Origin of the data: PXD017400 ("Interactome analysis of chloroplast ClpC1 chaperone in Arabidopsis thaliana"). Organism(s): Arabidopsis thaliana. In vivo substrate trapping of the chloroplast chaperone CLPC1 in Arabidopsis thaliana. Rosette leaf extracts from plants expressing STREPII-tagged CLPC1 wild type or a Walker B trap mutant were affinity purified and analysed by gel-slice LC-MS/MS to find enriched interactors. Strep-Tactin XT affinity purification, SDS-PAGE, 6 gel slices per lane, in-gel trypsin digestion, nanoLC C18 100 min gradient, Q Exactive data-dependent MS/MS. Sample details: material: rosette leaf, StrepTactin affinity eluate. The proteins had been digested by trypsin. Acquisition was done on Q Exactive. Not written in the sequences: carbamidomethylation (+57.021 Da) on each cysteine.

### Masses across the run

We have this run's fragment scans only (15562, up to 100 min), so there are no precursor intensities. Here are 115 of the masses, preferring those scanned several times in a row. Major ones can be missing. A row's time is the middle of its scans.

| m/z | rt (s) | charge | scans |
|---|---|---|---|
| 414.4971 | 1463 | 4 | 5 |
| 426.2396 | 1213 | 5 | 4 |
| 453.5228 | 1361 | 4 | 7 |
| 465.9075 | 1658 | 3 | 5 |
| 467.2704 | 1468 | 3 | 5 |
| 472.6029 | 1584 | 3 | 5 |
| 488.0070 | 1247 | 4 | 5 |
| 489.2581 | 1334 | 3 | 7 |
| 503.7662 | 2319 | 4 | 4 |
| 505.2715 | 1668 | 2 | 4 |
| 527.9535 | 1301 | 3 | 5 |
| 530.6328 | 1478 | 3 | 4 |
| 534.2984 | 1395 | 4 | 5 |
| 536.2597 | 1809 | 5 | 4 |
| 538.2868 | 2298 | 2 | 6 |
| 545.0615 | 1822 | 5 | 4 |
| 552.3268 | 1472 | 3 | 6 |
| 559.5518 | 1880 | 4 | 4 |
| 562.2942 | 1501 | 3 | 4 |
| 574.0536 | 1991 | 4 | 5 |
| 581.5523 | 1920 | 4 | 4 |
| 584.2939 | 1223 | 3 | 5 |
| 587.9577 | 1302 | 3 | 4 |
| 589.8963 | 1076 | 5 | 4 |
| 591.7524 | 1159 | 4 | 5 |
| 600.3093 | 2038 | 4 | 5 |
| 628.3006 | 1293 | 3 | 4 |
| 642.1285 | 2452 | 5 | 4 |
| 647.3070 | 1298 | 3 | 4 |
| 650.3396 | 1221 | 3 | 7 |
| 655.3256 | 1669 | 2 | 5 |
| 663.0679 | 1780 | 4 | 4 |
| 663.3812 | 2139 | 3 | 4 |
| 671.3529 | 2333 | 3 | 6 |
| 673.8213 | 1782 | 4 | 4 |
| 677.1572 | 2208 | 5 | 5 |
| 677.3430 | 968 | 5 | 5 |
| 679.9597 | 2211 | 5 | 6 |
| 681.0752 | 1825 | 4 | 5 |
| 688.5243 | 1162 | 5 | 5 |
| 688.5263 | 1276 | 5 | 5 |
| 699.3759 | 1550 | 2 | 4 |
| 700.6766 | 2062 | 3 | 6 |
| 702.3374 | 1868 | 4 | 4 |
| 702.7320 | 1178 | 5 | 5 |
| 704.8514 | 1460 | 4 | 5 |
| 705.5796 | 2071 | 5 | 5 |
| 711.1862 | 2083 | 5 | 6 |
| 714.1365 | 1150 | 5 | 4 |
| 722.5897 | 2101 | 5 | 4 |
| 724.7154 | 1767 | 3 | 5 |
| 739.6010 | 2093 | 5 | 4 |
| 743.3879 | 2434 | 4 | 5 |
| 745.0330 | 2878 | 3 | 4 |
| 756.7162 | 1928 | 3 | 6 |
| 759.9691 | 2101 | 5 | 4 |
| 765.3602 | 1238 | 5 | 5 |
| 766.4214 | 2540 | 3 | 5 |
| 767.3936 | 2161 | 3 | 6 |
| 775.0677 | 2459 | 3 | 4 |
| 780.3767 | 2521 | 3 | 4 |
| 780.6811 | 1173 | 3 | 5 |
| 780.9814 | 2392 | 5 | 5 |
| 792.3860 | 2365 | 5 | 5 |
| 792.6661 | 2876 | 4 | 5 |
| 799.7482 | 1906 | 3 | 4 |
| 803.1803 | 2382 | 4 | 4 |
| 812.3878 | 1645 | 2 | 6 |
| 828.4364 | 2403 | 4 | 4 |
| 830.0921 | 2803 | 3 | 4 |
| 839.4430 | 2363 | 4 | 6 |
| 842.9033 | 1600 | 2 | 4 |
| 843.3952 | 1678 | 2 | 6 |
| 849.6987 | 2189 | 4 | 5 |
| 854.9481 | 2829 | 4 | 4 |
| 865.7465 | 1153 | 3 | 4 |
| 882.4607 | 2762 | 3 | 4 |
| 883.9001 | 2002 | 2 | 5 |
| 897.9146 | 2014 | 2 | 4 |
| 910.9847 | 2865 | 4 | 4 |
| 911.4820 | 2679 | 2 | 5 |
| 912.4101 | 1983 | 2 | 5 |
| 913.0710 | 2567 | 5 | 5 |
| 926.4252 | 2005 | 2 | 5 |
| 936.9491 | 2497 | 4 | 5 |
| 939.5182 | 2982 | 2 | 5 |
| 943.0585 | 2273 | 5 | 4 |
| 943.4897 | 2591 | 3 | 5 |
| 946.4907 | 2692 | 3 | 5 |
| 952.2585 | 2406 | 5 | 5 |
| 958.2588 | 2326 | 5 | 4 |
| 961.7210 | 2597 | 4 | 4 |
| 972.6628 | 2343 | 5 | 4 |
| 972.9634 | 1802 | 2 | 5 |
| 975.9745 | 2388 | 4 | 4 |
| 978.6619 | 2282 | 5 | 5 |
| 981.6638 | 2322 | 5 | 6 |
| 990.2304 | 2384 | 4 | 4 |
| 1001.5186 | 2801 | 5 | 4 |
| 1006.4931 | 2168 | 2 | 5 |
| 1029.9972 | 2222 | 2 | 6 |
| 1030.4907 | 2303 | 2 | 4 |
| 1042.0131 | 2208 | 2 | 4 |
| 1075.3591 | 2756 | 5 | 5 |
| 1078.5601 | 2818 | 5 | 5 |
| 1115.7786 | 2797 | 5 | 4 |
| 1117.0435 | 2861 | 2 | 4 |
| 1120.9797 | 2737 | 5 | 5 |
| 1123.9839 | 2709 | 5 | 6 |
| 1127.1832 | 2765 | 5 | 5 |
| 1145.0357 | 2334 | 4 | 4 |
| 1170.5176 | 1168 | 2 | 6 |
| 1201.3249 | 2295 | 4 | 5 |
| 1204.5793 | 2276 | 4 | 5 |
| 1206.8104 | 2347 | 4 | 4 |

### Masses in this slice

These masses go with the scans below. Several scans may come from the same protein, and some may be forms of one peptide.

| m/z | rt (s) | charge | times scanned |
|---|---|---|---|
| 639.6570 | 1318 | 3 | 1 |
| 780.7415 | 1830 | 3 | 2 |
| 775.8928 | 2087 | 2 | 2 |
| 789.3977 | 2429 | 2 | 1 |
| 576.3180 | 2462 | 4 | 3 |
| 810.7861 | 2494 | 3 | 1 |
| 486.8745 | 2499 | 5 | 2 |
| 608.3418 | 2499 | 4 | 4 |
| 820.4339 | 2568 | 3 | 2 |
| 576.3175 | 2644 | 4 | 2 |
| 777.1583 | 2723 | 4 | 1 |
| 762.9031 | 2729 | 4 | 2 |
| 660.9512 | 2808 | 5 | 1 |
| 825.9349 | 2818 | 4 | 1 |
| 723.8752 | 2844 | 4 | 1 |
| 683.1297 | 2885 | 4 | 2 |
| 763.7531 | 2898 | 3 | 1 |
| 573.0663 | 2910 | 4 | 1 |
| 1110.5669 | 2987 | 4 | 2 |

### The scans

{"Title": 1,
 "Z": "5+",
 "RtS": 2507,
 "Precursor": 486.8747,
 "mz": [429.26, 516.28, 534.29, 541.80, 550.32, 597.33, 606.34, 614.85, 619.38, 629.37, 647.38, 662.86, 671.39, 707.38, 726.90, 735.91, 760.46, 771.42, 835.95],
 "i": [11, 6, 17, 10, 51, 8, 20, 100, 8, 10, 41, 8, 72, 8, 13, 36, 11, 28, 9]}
Top hit: KYIELLEAEIEELNRQVGRK
Estimated confidence: 90%
Ions assigned: [(614.85, "y10++"), (671.39, "y11++"), (550.32, "y9++"), (647.38, "b5+"), (735.91, "y12++"), (771.42, "y13++"), (606.34, "y10-NH3++"), (534.29, "b4+"), (726.90, "y12-H2O++"), (760.46, "b6+"), (429.26, "y7++"), (541.80, "y9-NH3++"), (629.37, "b5-H2O+"), (835.95, "y14++"), (619.38, "a5+"), (516.28, "b4-H2O+")]

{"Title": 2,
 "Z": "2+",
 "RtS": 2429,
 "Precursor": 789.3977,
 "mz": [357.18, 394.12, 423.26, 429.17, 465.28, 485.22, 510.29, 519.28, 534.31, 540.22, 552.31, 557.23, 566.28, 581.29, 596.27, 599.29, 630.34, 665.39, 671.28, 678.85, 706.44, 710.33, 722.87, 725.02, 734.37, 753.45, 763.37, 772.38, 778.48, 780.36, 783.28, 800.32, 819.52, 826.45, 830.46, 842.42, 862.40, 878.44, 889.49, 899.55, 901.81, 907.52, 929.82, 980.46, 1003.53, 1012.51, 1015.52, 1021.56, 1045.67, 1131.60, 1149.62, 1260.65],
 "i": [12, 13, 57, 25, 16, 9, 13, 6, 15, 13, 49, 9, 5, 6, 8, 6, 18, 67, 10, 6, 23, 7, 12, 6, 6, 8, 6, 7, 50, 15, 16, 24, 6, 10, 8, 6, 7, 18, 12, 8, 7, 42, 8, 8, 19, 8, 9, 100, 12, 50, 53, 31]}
Top hit: S[Formyl]ANQQNEILEYLK
Estimated confidence: 45%
Other contenders: [Formyl]-SANQQNEILEYLK 40%; something else 15%
Same sequence; the site is what is uncertain.
Ions assigned, assuming the first: [(1021.56, "y8+"), (665.39, "y5+"), (423.26, "y3+"), (1149.62, "y9+"), (1131.60, "y9-H2O+"), (778.48, "y6+"), (552.31, "y4+"), (907.52, "y7+"), (1260.65, "y10-NH3+"), (800.32, "b7+"), (630.34, "y10-H2O++"), (722.87, "y12-H2O++"), (671.28, "b6+"), (557.23, "b5+")]

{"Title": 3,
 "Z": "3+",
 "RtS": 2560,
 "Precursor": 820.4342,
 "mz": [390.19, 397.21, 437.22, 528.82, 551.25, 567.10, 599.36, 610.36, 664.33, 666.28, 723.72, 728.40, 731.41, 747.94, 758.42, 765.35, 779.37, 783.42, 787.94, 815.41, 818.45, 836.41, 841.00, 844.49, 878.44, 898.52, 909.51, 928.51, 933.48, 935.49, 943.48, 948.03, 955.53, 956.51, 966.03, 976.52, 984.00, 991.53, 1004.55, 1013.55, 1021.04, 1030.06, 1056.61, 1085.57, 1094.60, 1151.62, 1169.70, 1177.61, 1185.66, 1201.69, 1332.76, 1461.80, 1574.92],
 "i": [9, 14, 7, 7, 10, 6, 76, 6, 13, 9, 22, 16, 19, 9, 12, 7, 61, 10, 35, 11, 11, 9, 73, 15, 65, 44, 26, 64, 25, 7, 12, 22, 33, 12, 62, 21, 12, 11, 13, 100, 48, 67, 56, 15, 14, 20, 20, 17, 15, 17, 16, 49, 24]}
Top hit: SANQQNEILEYLKSLEPQNLK
Estimated confidence: 99%
Ions assigned: [(1030.06, "y17++"), (928.51, "y8+"), (966.03, "y16++"), (1056.61, "y9+"), (1461.80, "y12+"), (787.94, "y13++"), (1169.70, "y10+"), (1177.61, "y20-H2O++"), (1332.76, "y11+"), (728.40, "y6+"), (1085.57, "y18-NH3++"), (844.49, "y14++")]

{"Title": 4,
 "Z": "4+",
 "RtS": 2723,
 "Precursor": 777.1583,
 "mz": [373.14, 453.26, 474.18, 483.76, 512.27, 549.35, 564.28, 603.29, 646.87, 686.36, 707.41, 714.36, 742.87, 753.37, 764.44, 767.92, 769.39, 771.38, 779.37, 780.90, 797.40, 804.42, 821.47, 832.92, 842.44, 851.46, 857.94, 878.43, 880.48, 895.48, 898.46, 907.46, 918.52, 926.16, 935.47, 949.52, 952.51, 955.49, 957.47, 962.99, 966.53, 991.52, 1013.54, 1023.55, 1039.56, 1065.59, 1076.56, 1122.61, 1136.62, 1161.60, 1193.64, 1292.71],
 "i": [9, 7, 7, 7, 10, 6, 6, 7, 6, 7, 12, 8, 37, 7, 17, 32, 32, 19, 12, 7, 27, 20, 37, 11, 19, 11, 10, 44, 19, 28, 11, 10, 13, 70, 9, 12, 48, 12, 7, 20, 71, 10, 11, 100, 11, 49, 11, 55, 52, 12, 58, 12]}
Top hit: unknown

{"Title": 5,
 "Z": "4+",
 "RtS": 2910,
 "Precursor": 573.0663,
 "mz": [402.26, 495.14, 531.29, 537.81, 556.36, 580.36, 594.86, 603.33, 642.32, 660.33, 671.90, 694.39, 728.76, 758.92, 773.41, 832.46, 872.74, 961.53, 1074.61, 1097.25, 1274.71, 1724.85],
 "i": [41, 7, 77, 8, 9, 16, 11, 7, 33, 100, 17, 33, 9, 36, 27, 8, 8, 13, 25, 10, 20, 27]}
Top hit: IDAKKYIELLEAEIEELNR
Estimated confidence: 90%
Ions assigned: [(660.33, "y5+"), (531.29, "y4+"), (758.92, "b13++"), (694.39, "b12++"), (642.32, "y5-H2O+"), (773.41, "y6+"), (1074.61, "b9+"), (961.53, "b8+"), (537.81, "b9++")]

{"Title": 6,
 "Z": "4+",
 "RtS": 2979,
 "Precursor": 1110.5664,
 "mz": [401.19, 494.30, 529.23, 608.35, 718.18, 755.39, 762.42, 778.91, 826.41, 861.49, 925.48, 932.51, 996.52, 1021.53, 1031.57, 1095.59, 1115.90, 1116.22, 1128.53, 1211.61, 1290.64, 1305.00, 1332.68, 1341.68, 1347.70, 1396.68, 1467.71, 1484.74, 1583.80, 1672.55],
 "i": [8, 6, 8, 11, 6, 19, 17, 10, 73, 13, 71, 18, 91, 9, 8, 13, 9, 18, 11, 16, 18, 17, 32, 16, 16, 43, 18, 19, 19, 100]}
Top hit: SANQQNEILEYLKSLEPQNLKELTSTAGEDVAVAM[Oxidation]NTFVK
Estimated confidence: 90%
Ions assigned: [(996.52, "y9+"), (826.41, "y7+"), (925.48, "y8+"), (1396.68, "y13+"), (1332.68, "y13-CH4SO+"), (755.39, "y6+"), (1467.71, "y14+"), (762.42, "y7-CH4SO+"), (1095.59, "y10+"), (608.35, "y5+"), (529.23, "b5+"), (494.30, "y4+")]

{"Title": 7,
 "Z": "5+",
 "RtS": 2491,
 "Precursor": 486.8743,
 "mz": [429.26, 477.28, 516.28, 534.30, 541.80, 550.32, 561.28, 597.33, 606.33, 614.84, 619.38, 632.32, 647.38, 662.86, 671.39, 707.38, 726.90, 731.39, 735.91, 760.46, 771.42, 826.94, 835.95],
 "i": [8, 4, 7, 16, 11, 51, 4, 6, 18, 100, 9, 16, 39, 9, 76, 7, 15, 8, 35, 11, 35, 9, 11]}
The same precursor as scan 1 and at about the same time. Recurring here: scan 1's b6+, y7++, y9++, y10++, y11++, y12++, y13++ and y14++.
Top hit: KYIELLEAEIEELNRQVGRK
Estimated confidence: 90%
Ions assigned: [(614.84, "y10++"), (671.39, "y11++"), (550.32, "y9++"), (647.38, "b5+"), (735.91, "y12++"), (771.42, "y13++"), (606.33, "y10-NH3++"), (534.30, "b4+"), (726.90, "y12-H2O++"), (541.80, "y9-NH3++"), (760.46, "b6+"), (835.95, "y14++"), (619.38, "a5+"), (826.94, "y14-H2O++"), (429.26, "y7++"), (516.28, "b4-H2O+"), (477.28, "y8-NH3++")]

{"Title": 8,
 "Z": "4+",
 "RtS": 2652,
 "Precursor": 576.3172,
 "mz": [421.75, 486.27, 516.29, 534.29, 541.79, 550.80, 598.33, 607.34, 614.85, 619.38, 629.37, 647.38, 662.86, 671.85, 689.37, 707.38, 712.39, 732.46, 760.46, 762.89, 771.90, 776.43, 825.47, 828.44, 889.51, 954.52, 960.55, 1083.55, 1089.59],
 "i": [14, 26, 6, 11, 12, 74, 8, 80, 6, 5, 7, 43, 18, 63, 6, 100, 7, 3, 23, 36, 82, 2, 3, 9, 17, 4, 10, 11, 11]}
Compared with scan 7, the neutral mass is about 128.10 Da lighter. The peaks in common include scan 7's b4+, b5+ and b6+. Moved by the same mass, divided by the ion's charge: scan 7's y9++ to 486.27 (y8++ here), y10++ to 550.80 (y9++ here), y11++ to 607.34 (y10++ here), y12++ to 671.85 (y11++ here), y13++ to 707.38 (y12++ here).
Top hit: KYIELLEAEIEELNRQVGR
Estimated confidence: 99%
Ions assigned: [(707.38, "y12++"), (771.90, "y13++"), (607.34, "y10++"), (550.80, "y9++"), (671.85, "y11++"), (647.38, "b5+"), (762.89, "y13-H2O++"), (486.27, "y8++"), (760.46, "b6+"), (662.86, "y11-H2O++"), (889.51, "b7+"), (421.75, "y7++"), (541.79, "y9-H2O++"), (534.29, "b4+"), (1083.55, "y9-NH3+"), (1089.59, "b9+"), (960.55, "b8+"), (828.44, "y14++"), (598.33, "y10-H2O++"), (629.37, "b5-H2O+"), (712.39, "y6-NH3+"), (516.29, "b4-H2O+"), (619.38, "a5+"), (954.52, "y8-NH3+"), (825.47, "y7-NH3+")]

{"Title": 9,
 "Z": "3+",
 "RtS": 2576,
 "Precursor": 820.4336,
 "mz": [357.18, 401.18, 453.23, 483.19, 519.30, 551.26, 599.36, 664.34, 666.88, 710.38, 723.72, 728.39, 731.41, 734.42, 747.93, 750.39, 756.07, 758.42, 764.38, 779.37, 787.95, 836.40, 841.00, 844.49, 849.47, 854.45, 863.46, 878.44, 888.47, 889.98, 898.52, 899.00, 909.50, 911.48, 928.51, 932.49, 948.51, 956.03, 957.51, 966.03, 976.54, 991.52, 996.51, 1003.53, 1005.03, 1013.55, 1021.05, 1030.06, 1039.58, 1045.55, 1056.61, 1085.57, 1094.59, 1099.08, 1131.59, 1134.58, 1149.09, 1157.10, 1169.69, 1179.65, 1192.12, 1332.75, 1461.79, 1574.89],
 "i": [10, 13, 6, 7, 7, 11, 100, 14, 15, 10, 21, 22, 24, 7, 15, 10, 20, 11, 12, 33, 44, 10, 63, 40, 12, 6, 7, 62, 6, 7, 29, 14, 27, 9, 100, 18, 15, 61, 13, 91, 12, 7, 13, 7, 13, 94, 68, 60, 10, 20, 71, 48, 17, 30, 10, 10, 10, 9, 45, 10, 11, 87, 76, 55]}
Same precursor as scan 3 and at about the same time. Shared peaks include that scan's y9+, y10+, y11+, y12+, y13++, y14++, y16++ and y17++.
Top hit: SANQQNEILEYLKSLEPQNLK
Estimated confidence: 99%
Ions assigned: [(599.36, "y5+"), (928.51, "y8+"), (966.03, "y16++"), (1332.75, "y11+"), (1461.79, "y12+"), (1056.61, "y9+"), (1021.05, "y17-H2O++"), (1030.06, "y17++"), (1574.89, "y13+"), (1085.57, "y18-NH3++"), (1169.69, "y10+"), (787.95, "y13++"), (844.49, "y14++"), (731.41, "y12++"), (728.39, "y6+"), (666.88, "y11++"), (957.51, "y16-NH3++"), (401.18, "b4+"), (710.38, "y6-H2O+"), (1039.58, "y9-NH3+"), (911.48, "y8-NH3+"), (1157.10, "b20++")]

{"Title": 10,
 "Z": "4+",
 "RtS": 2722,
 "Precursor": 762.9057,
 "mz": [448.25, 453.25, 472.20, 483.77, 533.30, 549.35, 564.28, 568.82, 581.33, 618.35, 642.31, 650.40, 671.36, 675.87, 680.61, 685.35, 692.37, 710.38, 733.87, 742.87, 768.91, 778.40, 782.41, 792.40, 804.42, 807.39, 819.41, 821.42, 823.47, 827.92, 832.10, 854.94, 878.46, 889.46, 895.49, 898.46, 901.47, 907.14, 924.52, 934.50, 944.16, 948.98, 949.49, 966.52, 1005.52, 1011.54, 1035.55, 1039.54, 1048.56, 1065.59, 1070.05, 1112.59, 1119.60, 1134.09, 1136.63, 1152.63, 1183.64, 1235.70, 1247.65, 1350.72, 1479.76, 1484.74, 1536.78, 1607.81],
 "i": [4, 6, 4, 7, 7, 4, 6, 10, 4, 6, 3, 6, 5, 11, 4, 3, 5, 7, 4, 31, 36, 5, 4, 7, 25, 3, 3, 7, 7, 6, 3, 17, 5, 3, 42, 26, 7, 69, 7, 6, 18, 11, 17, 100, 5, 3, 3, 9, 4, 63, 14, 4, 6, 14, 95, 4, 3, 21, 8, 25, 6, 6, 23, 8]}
Top hit: SLEPQNLKELTSTAGEDVAVAMNTFVKR
Estimated confidence: 90%
Ions assigned: [(966.52, "y8+"), (1136.63, "y10+"), (907.14, "y25+++"), (1065.59, "y9+"), (895.49, "y7+"), (768.91, "y14++"), (898.46, "y17++"), (804.42, "y15++"), (1350.72, "y12+"), (1536.78, "y14+"), (1235.70, "y11+"), (854.94, "y16++"), (949.49, "y8-NH3+"), (1134.09, "y21++"), (1070.05, "y20++"), (948.98, "y18++"), (675.87, "y12++"), (568.82, "y10++"), (1039.54, "b9+"), (1247.65, "y23++"), (1607.81, "y15+"), (533.30, "y9++"), (483.77, "y8++"), (710.38, "int. PQNLKE"), (1119.60, "y10-NH3+"), (618.35, "y11++"), (650.40, "y5+"), (453.25, "int. PQNL"), (1479.76, "y13+"), (878.46, "y7-NH3+"), (1005.52, "y19++"), (680.61, "y25++++"), (549.35, "y4+"), (782.41, "b7+"), (1048.56, "y9-NH3+"), (1152.63, "b10+"), (448.25, "y7++"), (832.10, "y23+++"), (889.46, "y17-H2O++")]

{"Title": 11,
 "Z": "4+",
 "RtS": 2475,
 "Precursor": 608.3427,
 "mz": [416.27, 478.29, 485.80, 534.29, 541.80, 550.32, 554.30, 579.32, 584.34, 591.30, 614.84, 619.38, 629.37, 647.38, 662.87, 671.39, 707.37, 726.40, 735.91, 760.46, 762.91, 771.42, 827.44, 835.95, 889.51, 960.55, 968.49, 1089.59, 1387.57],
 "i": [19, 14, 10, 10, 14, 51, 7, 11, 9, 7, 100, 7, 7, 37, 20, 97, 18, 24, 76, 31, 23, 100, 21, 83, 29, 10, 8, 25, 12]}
The same neutral mass as scan 1, in a different charge state. Shared peaks include scan 1's b5+, b6+, y9++, y10++, y11++, y12++, y13++ and y14++.
Top hit: KYIELLEAEIEELNRQVGRK
Estimated confidence: 90%
Ions assigned: [(771.42, "y13++"), (614.84, "y10++"), (671.39, "y11++"), (835.95, "y14++"), (735.91, "y12++"), (550.32, "y9++"), (647.38, "b5+"), (760.46, "b6+"), (889.51, "b7+"), (1089.59, "b9+"), (762.91, "y13-NH3++"), (827.44, "y14-NH3++"), (662.87, "y11-NH3++"), (541.80, "y9-NH3++"), (534.29, "b4+"), (960.55, "b8+"), (485.80, "y8++"), (619.38, "a5+"), (629.37, "b5-H2O+")]

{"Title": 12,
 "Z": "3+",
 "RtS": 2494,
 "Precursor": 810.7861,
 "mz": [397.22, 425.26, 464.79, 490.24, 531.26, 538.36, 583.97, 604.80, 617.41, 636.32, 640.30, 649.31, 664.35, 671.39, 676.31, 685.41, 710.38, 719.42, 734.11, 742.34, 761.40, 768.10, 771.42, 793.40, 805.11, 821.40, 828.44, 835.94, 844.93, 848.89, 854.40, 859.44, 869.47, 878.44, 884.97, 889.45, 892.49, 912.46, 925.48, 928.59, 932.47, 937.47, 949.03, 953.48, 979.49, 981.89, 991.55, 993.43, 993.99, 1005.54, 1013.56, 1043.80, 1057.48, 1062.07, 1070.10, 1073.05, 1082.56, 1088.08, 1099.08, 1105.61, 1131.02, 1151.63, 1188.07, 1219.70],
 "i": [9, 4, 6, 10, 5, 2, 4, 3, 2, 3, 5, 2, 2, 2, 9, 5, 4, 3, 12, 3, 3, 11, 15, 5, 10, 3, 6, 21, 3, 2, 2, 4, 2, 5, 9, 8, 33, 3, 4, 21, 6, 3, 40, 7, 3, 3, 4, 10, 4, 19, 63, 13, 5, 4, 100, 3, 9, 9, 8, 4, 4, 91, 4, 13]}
Same neutral mass as scan 1, at another charge and at about the same time. The peaks in common include that scan's y11++, y13++ and y14++.
Top hit: KYIELLEAEIEELNRQVGRK
Estimated confidence: 90%
Ions assigned: [(1070.10, "y18++"), (1151.63, "y19++"), (1013.56, "y17++"), (949.03, "y16++"), (892.49, "y15++"), (835.94, "y14++"), (771.42, "y13++"), (805.11, "precursor-NH3+++"), (671.39, "y11++")]
Apparently also in the isolation window: FRADGEQKEFAKQELQLGSFPTILLFPK, 4+, precursor 810.19. Ions: b4+ 490.24, y5+ 617.41, b6+ 676.31, y8+ 928.59

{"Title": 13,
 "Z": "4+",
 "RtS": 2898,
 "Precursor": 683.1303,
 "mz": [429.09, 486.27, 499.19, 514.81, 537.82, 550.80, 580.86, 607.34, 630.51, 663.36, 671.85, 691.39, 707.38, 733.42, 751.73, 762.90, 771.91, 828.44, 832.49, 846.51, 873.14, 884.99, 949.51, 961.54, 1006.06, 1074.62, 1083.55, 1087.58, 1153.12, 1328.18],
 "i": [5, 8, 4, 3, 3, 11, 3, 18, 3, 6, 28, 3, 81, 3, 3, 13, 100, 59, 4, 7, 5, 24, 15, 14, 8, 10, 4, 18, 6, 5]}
Against scan 8, this peptide measures about 427.25 Da heavier. The peaks in common include scan 8's y8++, y9++, y10++, y11++, y12++, y13++ and y14++. Shifted by that mass: scan 8's b4+ to 961.54 (b8+ here), b5+ to 1074.62 (b9+ here).
Top hit: IDAKKYIELLEAEIEELNRQVGR
Estimated confidence: 99%
Ions assigned: [(771.91, "y13++"), (707.38, "y12++"), (828.44, "y14++"), (671.85, "y11++"), (884.99, "y15++"), (607.34, "y10++"), (1087.58, "y18++"), (949.51, "y16++"), (961.54, "b8+"), (762.90, "y13-H2O++"), (550.80, "y9++"), (1074.62, "b9+"), (486.27, "y8++"), (1006.06, "y17++"), (1083.55, "y9-NH3+"), (832.49, "b7+"), (537.82, "b9++")]

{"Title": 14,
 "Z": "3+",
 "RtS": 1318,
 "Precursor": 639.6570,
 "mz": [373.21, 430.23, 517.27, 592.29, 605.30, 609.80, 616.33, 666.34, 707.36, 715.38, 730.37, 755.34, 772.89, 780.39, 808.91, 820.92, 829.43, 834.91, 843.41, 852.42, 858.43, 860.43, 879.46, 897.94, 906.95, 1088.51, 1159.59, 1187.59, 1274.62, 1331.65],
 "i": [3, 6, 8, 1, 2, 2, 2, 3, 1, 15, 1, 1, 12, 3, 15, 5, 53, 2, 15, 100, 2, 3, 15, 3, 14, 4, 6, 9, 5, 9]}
Top hit: NVSGEVIRW[Dioxidation]NNVSGPEK
Estimated confidence: 85%
Other contenders: something else 15%
Ions assigned: [(852.42, "y15++"), (843.41, "y15-H2O++"), (808.91, "y14++"), (772.89, "b14++"), (1187.59, "b10+"), (517.27, "y5+"), (1159.59, "a10+"), (430.23, "y4+"), (373.21, "y3+"), (780.39, "y13++"), (666.34, "y11++"), (616.33, "y6+"), (609.80, "y10++"), (707.36, "y12-NH3++"), (730.37, "y7+")]

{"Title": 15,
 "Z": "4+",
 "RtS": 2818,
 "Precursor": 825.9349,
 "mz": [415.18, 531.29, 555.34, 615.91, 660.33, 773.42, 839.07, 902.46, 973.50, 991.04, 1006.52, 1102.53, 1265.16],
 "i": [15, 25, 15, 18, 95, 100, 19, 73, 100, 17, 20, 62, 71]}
Against scan 5, this peptide measures about 1011.47 Da heavier. The peaks in common include that scan's y4+, y5+ and y6+.
Top hit: WNNVSGPEKIDAKKYIELLEAEIEELNR
Estimated confidence: 90%
Ions assigned: [(773.42, "y6+"), (973.50, "y8+"), (660.33, "y5+"), (902.46, "y7+"), (1265.16, "y21-NH3++"), (1102.53, "y9+"), (531.29, "y4+"), (415.18, "b3+")]

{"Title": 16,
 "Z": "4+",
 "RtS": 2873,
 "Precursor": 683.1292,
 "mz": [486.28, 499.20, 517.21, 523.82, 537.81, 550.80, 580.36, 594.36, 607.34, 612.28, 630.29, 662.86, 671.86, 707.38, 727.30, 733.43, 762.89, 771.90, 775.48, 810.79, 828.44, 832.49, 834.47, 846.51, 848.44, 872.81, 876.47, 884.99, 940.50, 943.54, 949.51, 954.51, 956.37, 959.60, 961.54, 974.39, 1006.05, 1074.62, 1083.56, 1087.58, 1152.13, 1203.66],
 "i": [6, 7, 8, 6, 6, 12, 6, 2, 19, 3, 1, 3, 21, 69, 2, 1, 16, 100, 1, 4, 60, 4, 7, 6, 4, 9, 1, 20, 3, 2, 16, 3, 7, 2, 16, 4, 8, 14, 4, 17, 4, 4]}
The same precursor as scan 13 and at about the same time. Shared peaks include scan 13's y11++, y12++, y13++, y14++, y15++, y16++, y17++ and y18++.
Top hit: IDAKKYIELLEAEIEELNRQVGR
Estimated confidence: 99%
Ions assigned: [(771.90, "y13++"), (707.38, "y12++"), (828.44, "y14++"), (671.86, "y11++"), (884.99, "y15++"), (607.34, "y10++"), (1087.58, "y18++"), (762.89, "y13-H2O++"), (961.54, "b8+"), (949.51, "y16++"), (1074.62, "b9+"), (550.80, "y9++"), (872.81, "y22+++"), (1006.05, "y17++"), (834.47, "y21+++"), (486.28, "y8++"), (537.81, "b9++"), (1083.56, "y9-NH3+"), (810.79, "y20+++"), (832.49, "b7+"), (662.86, "y11-H2O++"), (954.51, "y8-NH3+"), (940.50, "y16-H2O++"), (943.54, "b8-H2O+"), (594.36, "b10++"), (876.47, "y15-NH3++")]

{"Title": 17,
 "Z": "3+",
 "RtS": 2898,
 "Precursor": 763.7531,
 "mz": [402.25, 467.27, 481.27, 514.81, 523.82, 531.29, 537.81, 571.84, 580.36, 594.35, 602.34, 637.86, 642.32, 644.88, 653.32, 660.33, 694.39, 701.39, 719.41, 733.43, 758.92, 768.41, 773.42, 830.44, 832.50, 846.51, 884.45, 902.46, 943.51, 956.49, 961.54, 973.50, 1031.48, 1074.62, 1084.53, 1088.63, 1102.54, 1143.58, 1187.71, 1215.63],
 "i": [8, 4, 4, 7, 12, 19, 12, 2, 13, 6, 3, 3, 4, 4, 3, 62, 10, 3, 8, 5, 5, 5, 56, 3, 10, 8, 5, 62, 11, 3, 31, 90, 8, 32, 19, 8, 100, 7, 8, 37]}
The same neutral mass as scan 5, in a different charge state and at about the same time. Recurring here: that scan's b8+, b9+, b9++, b12++, b13++, y4+, y5+ and y6+.
Top hit: IDAKKYIELLEAEIEELNR
Estimated confidence: 99%
Ions assigned: [(1102.54, "y9+"), (973.50, "y8+"), (902.46, "y7+"), (660.33, "y5+"), (773.42, "y6+"), (1215.63, "y10+"), (1074.62, "b9+"), (961.54, "b8+"), (1084.53, "y9-H2O+"), (531.29, "y4+"), (537.81, "b9++"), (832.50, "b7+"), (694.39, "b12++"), (402.25, "y3+"), (719.41, "b6+"), (1187.71, "b10+"), (758.92, "b13++"), (884.45, "y7-H2O+"), (481.27, "b8++"), (642.32, "y5-H2O+")]

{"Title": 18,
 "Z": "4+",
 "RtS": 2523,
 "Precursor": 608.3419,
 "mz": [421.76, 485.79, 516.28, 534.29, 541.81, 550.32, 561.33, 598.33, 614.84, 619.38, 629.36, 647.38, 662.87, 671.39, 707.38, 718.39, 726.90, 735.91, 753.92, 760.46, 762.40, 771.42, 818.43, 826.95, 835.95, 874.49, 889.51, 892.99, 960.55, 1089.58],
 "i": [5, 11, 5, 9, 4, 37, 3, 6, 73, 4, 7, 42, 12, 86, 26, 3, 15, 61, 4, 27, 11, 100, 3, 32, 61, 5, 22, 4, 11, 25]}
The same neutral mass as scan 1, in a different charge state and at about the same time. Recurring here: scan 1's b5+, b6+, y9++, y10++, y11++, y12++, y13++ and y14++.
Top hit: KYIELLEAEIEELNRQVGRK
Estimated confidence: 90%
Ions assigned: [(771.42, "y13++"), (671.39, "y11++"), (614.84, "y10++"), (835.95, "y14++"), (735.91, "y12++"), (647.38, "b5+"), (550.32, "y9++"), (826.95, "y14-H2O++"), (760.46, "b6+"), (1089.58, "b9+"), (889.51, "b7+"), (726.90, "y12-H2O++"), (662.87, "y11-NH3++"), (485.79, "y8++"), (960.55, "b8+"), (534.29, "b4+"), (629.36, "b5-H2O+"), (516.28, "b4-H2O+"), (541.81, "y9-NH3++"), (619.38, "a5+")]

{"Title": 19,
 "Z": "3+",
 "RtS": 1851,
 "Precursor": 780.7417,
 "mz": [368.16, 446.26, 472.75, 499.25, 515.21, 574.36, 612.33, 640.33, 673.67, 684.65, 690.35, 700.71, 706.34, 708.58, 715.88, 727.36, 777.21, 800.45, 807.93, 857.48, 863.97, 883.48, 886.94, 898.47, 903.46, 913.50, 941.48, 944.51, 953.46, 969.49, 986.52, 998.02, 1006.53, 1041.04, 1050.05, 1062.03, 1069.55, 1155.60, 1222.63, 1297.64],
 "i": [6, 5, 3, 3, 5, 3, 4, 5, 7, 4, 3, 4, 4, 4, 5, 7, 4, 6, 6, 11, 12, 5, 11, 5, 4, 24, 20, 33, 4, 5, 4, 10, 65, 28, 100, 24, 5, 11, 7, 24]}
Top hit: [Formyl]-NVSGEVIRWNNVSGPEKIDAK
Estimated confidence: 85%
Other contenders: something else 15%
Ions assigned: [(1050.05, "y19++"), (1006.53, "y18++"), (944.51, "y9+"), (1041.04, "y19-H2O++"), (913.50, "y16++"), (1062.03, "b19++"), (1297.64, "b11+"), (863.97, "y15++"), (857.48, "y8+"), (998.02, "y18-NH3++"), (727.36, "b7+"), (368.16, "b4-H2O+"), (800.45, "y7+"), (446.26, "y4+"), (1069.55, "b9+"), (515.21, "b5+"), (883.48, "b8+"), (969.49, "y17-NH3++"), (472.75, "y9++"), (574.36, "y5+")]

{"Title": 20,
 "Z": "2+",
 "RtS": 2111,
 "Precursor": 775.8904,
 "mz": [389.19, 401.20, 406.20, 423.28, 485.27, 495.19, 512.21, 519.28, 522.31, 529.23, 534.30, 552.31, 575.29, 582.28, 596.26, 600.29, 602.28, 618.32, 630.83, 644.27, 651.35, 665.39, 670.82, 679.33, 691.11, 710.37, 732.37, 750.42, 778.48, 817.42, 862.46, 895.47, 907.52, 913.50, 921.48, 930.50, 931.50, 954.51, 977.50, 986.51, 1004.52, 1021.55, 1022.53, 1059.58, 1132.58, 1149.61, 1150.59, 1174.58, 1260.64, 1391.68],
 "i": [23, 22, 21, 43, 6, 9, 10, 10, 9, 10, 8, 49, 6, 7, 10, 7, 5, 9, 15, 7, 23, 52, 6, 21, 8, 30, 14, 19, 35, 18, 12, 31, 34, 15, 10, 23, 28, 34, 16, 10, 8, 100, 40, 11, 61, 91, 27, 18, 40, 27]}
Top hit: SAN[Deamidated]QQNEILEYLK
Estimated confidence: 85%
Other contenders: SANQ[Deamidated]QNEILEYLK 5%
Same sequence; the site is what is uncertain.
Ions assigned, assuming the first: [(1021.55, "y8+"), (1149.61, "y9+"), (1132.58, "y9-NH3+"), (665.39, "y5+"), (552.31, "y4+"), (1260.64, "y10-NH3+"), (778.48, "y6+"), (907.52, "y7+"), (406.20, "int. LEY"), (630.83, "y10-NH3++"), (732.37, "y12++"), (519.28, "int. ILEY"), (512.21, "b5-H2O+"), (534.30, "y4-H2O+"), (1004.52, "y8-NH3+"), (644.27, "b6+")]

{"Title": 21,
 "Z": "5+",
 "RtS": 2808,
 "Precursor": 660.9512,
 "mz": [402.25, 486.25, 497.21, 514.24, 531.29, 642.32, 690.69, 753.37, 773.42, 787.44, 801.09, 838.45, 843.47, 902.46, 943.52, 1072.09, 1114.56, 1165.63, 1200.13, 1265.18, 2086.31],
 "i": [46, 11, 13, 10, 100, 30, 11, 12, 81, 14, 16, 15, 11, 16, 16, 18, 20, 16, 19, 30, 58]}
The same neutral mass as scan 15, at another charge and at about the same time. Shared peaks include that scan's y4+, y6+ and y7+.
Top hit: WNNVSGPEKIDAKKYIELLEAEIEELNR
Estimated confidence: 60%
Other contenders: something else 40%
Ions assigned: [(531.29, "y4+"), (773.42, "y6+"), (402.25, "y3+"), (642.32, "y5-H2O+"), (1265.18, "y21-NH3++"), (1200.13, "b21++"), (902.46, "y7+"), (497.21, "b4-NH3+"), (486.25, "int. EKID"), (514.24, "b4+")]

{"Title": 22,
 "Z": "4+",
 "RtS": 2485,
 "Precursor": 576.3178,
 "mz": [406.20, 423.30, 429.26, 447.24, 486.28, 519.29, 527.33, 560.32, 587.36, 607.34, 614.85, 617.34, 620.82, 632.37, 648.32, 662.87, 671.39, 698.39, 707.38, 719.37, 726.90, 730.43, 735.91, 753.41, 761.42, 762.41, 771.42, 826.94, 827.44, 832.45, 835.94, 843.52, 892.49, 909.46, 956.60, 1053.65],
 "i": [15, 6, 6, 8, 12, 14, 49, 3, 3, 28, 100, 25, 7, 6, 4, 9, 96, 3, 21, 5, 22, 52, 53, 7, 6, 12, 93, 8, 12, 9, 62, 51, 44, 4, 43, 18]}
Compared with scan 7, the neutral mass is about 128.09 Da lighter. Recurring here: scan 7's y7++, y10++, y11++, y12++, y13++ and y14++. Moved by the same mass: that scan's b4+ to 406.20 (b3+ here), b5+ to 519.29 (b4+ here), b6+ to 632.37 (b5+ here).
Top hit: YIELLEAEIEELNRQVGRK
Estimated confidence: 99%
Ions assigned: [(614.85, "y10++"), (671.39, "y11++"), (771.42, "y13++"), (835.94, "y14++"), (735.91, "y12++"), (892.49, "y15++"), (726.90, "y12-H2O++"), (406.20, "b3+"), (519.29, "b4+"), (827.44, "y14-NH3++"), (762.41, "y13-H2O++"), (662.87, "y11-NH3++"), (832.45, "b7+"), (826.94, "y14-H2O++"), (761.42, "b6+"), (429.26, "y7++"), (632.37, "b5+"), (719.37, "b18+++"), (587.36, "y5+")]
Apparently also in the isolation window: VPLILGIWGGK, 2+, precursor 576.86. Ions: y4+ 447.24, y5+ 560.32, y6+ 617.34, y7+ 730.43, y8+ 843.52, y9+ 956.60, y10+ 1053.65

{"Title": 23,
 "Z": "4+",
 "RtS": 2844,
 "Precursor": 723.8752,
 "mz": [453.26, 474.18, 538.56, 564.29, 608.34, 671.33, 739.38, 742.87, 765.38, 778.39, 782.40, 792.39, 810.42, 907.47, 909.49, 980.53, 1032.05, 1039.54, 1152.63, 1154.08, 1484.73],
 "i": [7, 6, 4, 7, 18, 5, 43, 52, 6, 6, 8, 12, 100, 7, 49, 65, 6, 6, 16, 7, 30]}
Relative to scan 10, this peptide measures about 156.12 Da lighter. Shared peaks include that scan's b7+, b9+ and b10+. Moved by the same mass: scan 10's y7+ to 739.38 (y6+ here).
Top hit: SLEPQNLKELTSTAGEDVAVAMNTFVK
Estimated confidence: 90%
Ions assigned: [(810.42, "y7+"), (980.53, "y9+"), (909.49, "y8+"), (739.38, "y6+"), (608.34, "y5+"), (1152.63, "b10+"), (792.39, "y7-H2O+"), (782.40, "b7+"), (1039.54, "b9+"), (765.38, "b7-NH3+")]

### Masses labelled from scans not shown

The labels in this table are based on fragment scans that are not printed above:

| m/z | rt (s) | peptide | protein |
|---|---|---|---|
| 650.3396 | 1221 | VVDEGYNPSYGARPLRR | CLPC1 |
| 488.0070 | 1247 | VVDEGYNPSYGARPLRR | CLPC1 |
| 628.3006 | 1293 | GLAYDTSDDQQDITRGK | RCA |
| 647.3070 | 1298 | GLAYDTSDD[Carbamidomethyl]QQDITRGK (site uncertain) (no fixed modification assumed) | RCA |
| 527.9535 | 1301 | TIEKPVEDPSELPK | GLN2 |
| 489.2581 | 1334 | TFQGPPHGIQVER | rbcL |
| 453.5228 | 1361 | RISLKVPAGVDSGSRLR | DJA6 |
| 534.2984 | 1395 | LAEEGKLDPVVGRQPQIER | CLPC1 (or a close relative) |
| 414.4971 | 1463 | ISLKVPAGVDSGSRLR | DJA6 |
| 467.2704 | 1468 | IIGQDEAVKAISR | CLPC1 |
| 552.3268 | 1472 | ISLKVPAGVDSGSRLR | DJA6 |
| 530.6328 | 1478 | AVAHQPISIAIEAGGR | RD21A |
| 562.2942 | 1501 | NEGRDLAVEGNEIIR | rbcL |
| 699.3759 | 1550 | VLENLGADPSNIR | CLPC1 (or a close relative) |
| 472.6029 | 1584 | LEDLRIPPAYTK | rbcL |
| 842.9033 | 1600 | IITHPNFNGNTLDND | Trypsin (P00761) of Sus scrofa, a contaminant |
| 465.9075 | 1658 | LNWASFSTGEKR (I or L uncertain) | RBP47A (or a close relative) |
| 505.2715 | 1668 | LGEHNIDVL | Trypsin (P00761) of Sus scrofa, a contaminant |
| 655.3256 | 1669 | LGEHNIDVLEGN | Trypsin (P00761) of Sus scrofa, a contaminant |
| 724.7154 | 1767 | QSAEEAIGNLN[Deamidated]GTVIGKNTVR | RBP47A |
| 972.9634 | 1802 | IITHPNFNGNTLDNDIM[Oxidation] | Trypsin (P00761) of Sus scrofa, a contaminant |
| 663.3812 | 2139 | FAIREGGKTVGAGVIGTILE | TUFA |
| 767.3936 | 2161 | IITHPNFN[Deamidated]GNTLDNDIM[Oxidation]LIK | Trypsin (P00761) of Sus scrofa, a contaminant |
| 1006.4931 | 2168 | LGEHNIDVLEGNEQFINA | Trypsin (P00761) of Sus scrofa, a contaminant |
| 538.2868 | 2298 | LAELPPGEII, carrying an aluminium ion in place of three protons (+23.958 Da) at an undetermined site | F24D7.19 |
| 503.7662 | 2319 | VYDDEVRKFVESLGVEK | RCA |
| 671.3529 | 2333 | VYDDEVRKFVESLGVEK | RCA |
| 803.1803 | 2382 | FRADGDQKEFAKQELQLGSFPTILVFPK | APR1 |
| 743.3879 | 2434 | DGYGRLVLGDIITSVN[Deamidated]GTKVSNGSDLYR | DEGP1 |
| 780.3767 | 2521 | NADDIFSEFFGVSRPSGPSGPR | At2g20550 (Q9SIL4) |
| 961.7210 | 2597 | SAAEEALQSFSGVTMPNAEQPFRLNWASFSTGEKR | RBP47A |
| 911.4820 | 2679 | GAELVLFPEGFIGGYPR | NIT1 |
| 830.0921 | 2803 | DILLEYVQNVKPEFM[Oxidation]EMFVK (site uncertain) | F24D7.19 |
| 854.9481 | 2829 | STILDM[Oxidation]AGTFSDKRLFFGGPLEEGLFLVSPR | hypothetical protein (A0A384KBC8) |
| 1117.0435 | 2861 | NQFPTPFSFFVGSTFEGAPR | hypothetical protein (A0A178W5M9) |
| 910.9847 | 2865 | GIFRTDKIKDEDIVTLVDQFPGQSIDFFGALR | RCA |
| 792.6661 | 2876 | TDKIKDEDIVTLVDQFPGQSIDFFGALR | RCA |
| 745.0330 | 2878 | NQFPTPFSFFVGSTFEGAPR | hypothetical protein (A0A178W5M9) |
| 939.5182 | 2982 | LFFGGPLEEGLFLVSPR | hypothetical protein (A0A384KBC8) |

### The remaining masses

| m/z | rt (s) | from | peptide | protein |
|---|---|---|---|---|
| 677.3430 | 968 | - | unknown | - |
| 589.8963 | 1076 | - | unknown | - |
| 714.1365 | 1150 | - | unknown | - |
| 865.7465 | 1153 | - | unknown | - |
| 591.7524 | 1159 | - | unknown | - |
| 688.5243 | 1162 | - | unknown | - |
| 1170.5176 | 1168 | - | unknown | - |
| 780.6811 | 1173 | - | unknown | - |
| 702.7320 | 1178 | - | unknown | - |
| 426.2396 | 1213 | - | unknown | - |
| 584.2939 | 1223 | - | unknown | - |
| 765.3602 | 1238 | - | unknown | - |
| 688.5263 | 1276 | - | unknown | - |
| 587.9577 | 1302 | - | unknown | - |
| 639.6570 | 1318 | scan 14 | NVSGEVIRW[Dioxidation]NNVSGPEK | F24D7.19 |
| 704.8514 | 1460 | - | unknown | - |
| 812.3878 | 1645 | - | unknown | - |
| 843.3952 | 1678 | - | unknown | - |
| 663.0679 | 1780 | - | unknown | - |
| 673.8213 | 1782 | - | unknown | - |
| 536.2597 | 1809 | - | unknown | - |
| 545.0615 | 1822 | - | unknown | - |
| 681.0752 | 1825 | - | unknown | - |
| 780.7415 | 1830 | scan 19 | [Formyl]-NVSGEVIRWNNVSGPEKIDAK | F24D7.19 |
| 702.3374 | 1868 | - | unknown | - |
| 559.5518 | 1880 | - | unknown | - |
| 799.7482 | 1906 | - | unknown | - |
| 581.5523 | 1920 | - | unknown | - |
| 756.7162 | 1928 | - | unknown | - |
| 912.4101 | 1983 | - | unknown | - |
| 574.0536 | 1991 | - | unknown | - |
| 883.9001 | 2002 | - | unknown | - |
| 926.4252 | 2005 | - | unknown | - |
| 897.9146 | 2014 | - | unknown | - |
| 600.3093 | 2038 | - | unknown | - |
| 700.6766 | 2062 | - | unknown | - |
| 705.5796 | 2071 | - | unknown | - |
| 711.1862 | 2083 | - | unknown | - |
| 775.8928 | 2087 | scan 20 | SAN[Deamidated]QQNEILEYLK (site uncertain) | F24D7.19 |
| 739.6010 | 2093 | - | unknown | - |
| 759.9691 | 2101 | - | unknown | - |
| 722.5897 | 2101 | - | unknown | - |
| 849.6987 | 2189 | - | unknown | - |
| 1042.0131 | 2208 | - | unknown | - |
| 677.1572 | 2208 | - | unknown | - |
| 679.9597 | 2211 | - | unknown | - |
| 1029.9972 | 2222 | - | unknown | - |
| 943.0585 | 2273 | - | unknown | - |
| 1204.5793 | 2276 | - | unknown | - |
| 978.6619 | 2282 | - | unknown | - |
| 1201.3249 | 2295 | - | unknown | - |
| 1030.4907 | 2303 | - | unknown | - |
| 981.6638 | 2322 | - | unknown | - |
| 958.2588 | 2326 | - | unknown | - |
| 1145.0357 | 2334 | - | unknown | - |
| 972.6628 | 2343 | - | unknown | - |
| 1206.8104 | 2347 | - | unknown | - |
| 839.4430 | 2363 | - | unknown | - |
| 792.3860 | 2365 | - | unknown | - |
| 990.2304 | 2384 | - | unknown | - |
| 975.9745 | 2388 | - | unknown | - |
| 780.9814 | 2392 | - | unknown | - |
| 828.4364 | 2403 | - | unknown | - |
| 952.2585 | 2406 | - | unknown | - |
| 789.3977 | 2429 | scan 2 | S[Formyl]ANQQNEILEYLK (site uncertain) | F24D7.19 |
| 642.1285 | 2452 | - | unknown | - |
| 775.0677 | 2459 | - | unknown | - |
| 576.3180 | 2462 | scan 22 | YIELLEAEIEELNRQVGRK | F24D7.19 |
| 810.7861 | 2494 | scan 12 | KYIELLEAEIEELNRQVGRK | F24D7.19 |
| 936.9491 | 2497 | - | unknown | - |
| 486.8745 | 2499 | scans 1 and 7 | KYIELLEAEIEELNRQVGRK | F24D7.19 |
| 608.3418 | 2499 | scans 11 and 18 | KYIELLEAEIEELNRQVGRK | F24D7.19 |
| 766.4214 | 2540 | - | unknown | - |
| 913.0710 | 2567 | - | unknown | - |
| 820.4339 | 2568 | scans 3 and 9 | SANQQNEILEYLKSLEPQNLK | F24D7.19 |
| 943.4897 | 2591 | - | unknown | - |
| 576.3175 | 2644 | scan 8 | KYIELLEAEIEELNRQVGR | F24D7.19 |
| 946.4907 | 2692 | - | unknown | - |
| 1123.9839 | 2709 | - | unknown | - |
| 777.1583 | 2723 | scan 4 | unknown | - |
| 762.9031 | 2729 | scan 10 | SLEPQNLKELTSTAGEDVAVAMNTFVKR | F24D7.19 |
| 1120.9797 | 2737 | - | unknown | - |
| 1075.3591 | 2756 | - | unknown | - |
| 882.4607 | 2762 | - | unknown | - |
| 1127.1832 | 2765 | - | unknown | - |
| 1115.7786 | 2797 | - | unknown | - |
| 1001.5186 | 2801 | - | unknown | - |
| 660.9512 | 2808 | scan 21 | WNNVSGPEKIDAKKYIELLEAEIEELNR (uncertain) | F24D7.19, if the peptide is right |
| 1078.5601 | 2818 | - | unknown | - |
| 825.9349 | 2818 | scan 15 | WNNVSGPEKIDAKKYIELLEAEIEELNR | F24D7.19 |
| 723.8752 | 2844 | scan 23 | SLEPQNLKELTSTAGEDVAVAMNTFVK | F24D7.19 |
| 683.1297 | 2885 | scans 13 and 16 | IDAKKYIELLEAEIEELNRQVGR | F24D7.19 |
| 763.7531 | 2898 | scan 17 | IDAKKYIELLEAEIEELNR | F24D7.19 |
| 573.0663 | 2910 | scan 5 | IDAKKYIELLEAEIEELNR | F24D7.19 |
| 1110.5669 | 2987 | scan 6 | SANQQNEILEYLKSLEPQNLKELTSTAGEDVAVAM[Oxidation]NTFVK | F24D7.19 |

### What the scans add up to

- Scans 1, 2, 3, 5, 6, 7, 8, 9, 10, 11, 12, 13, 14, 15, 16, 17, 18, 19, 20, 22 and 23: 13 peptides of At1g63610 (F24D7.19, Q9CAC8). These scans cover residues 195-276 of its 340 residues. Scan 21 may belong here too.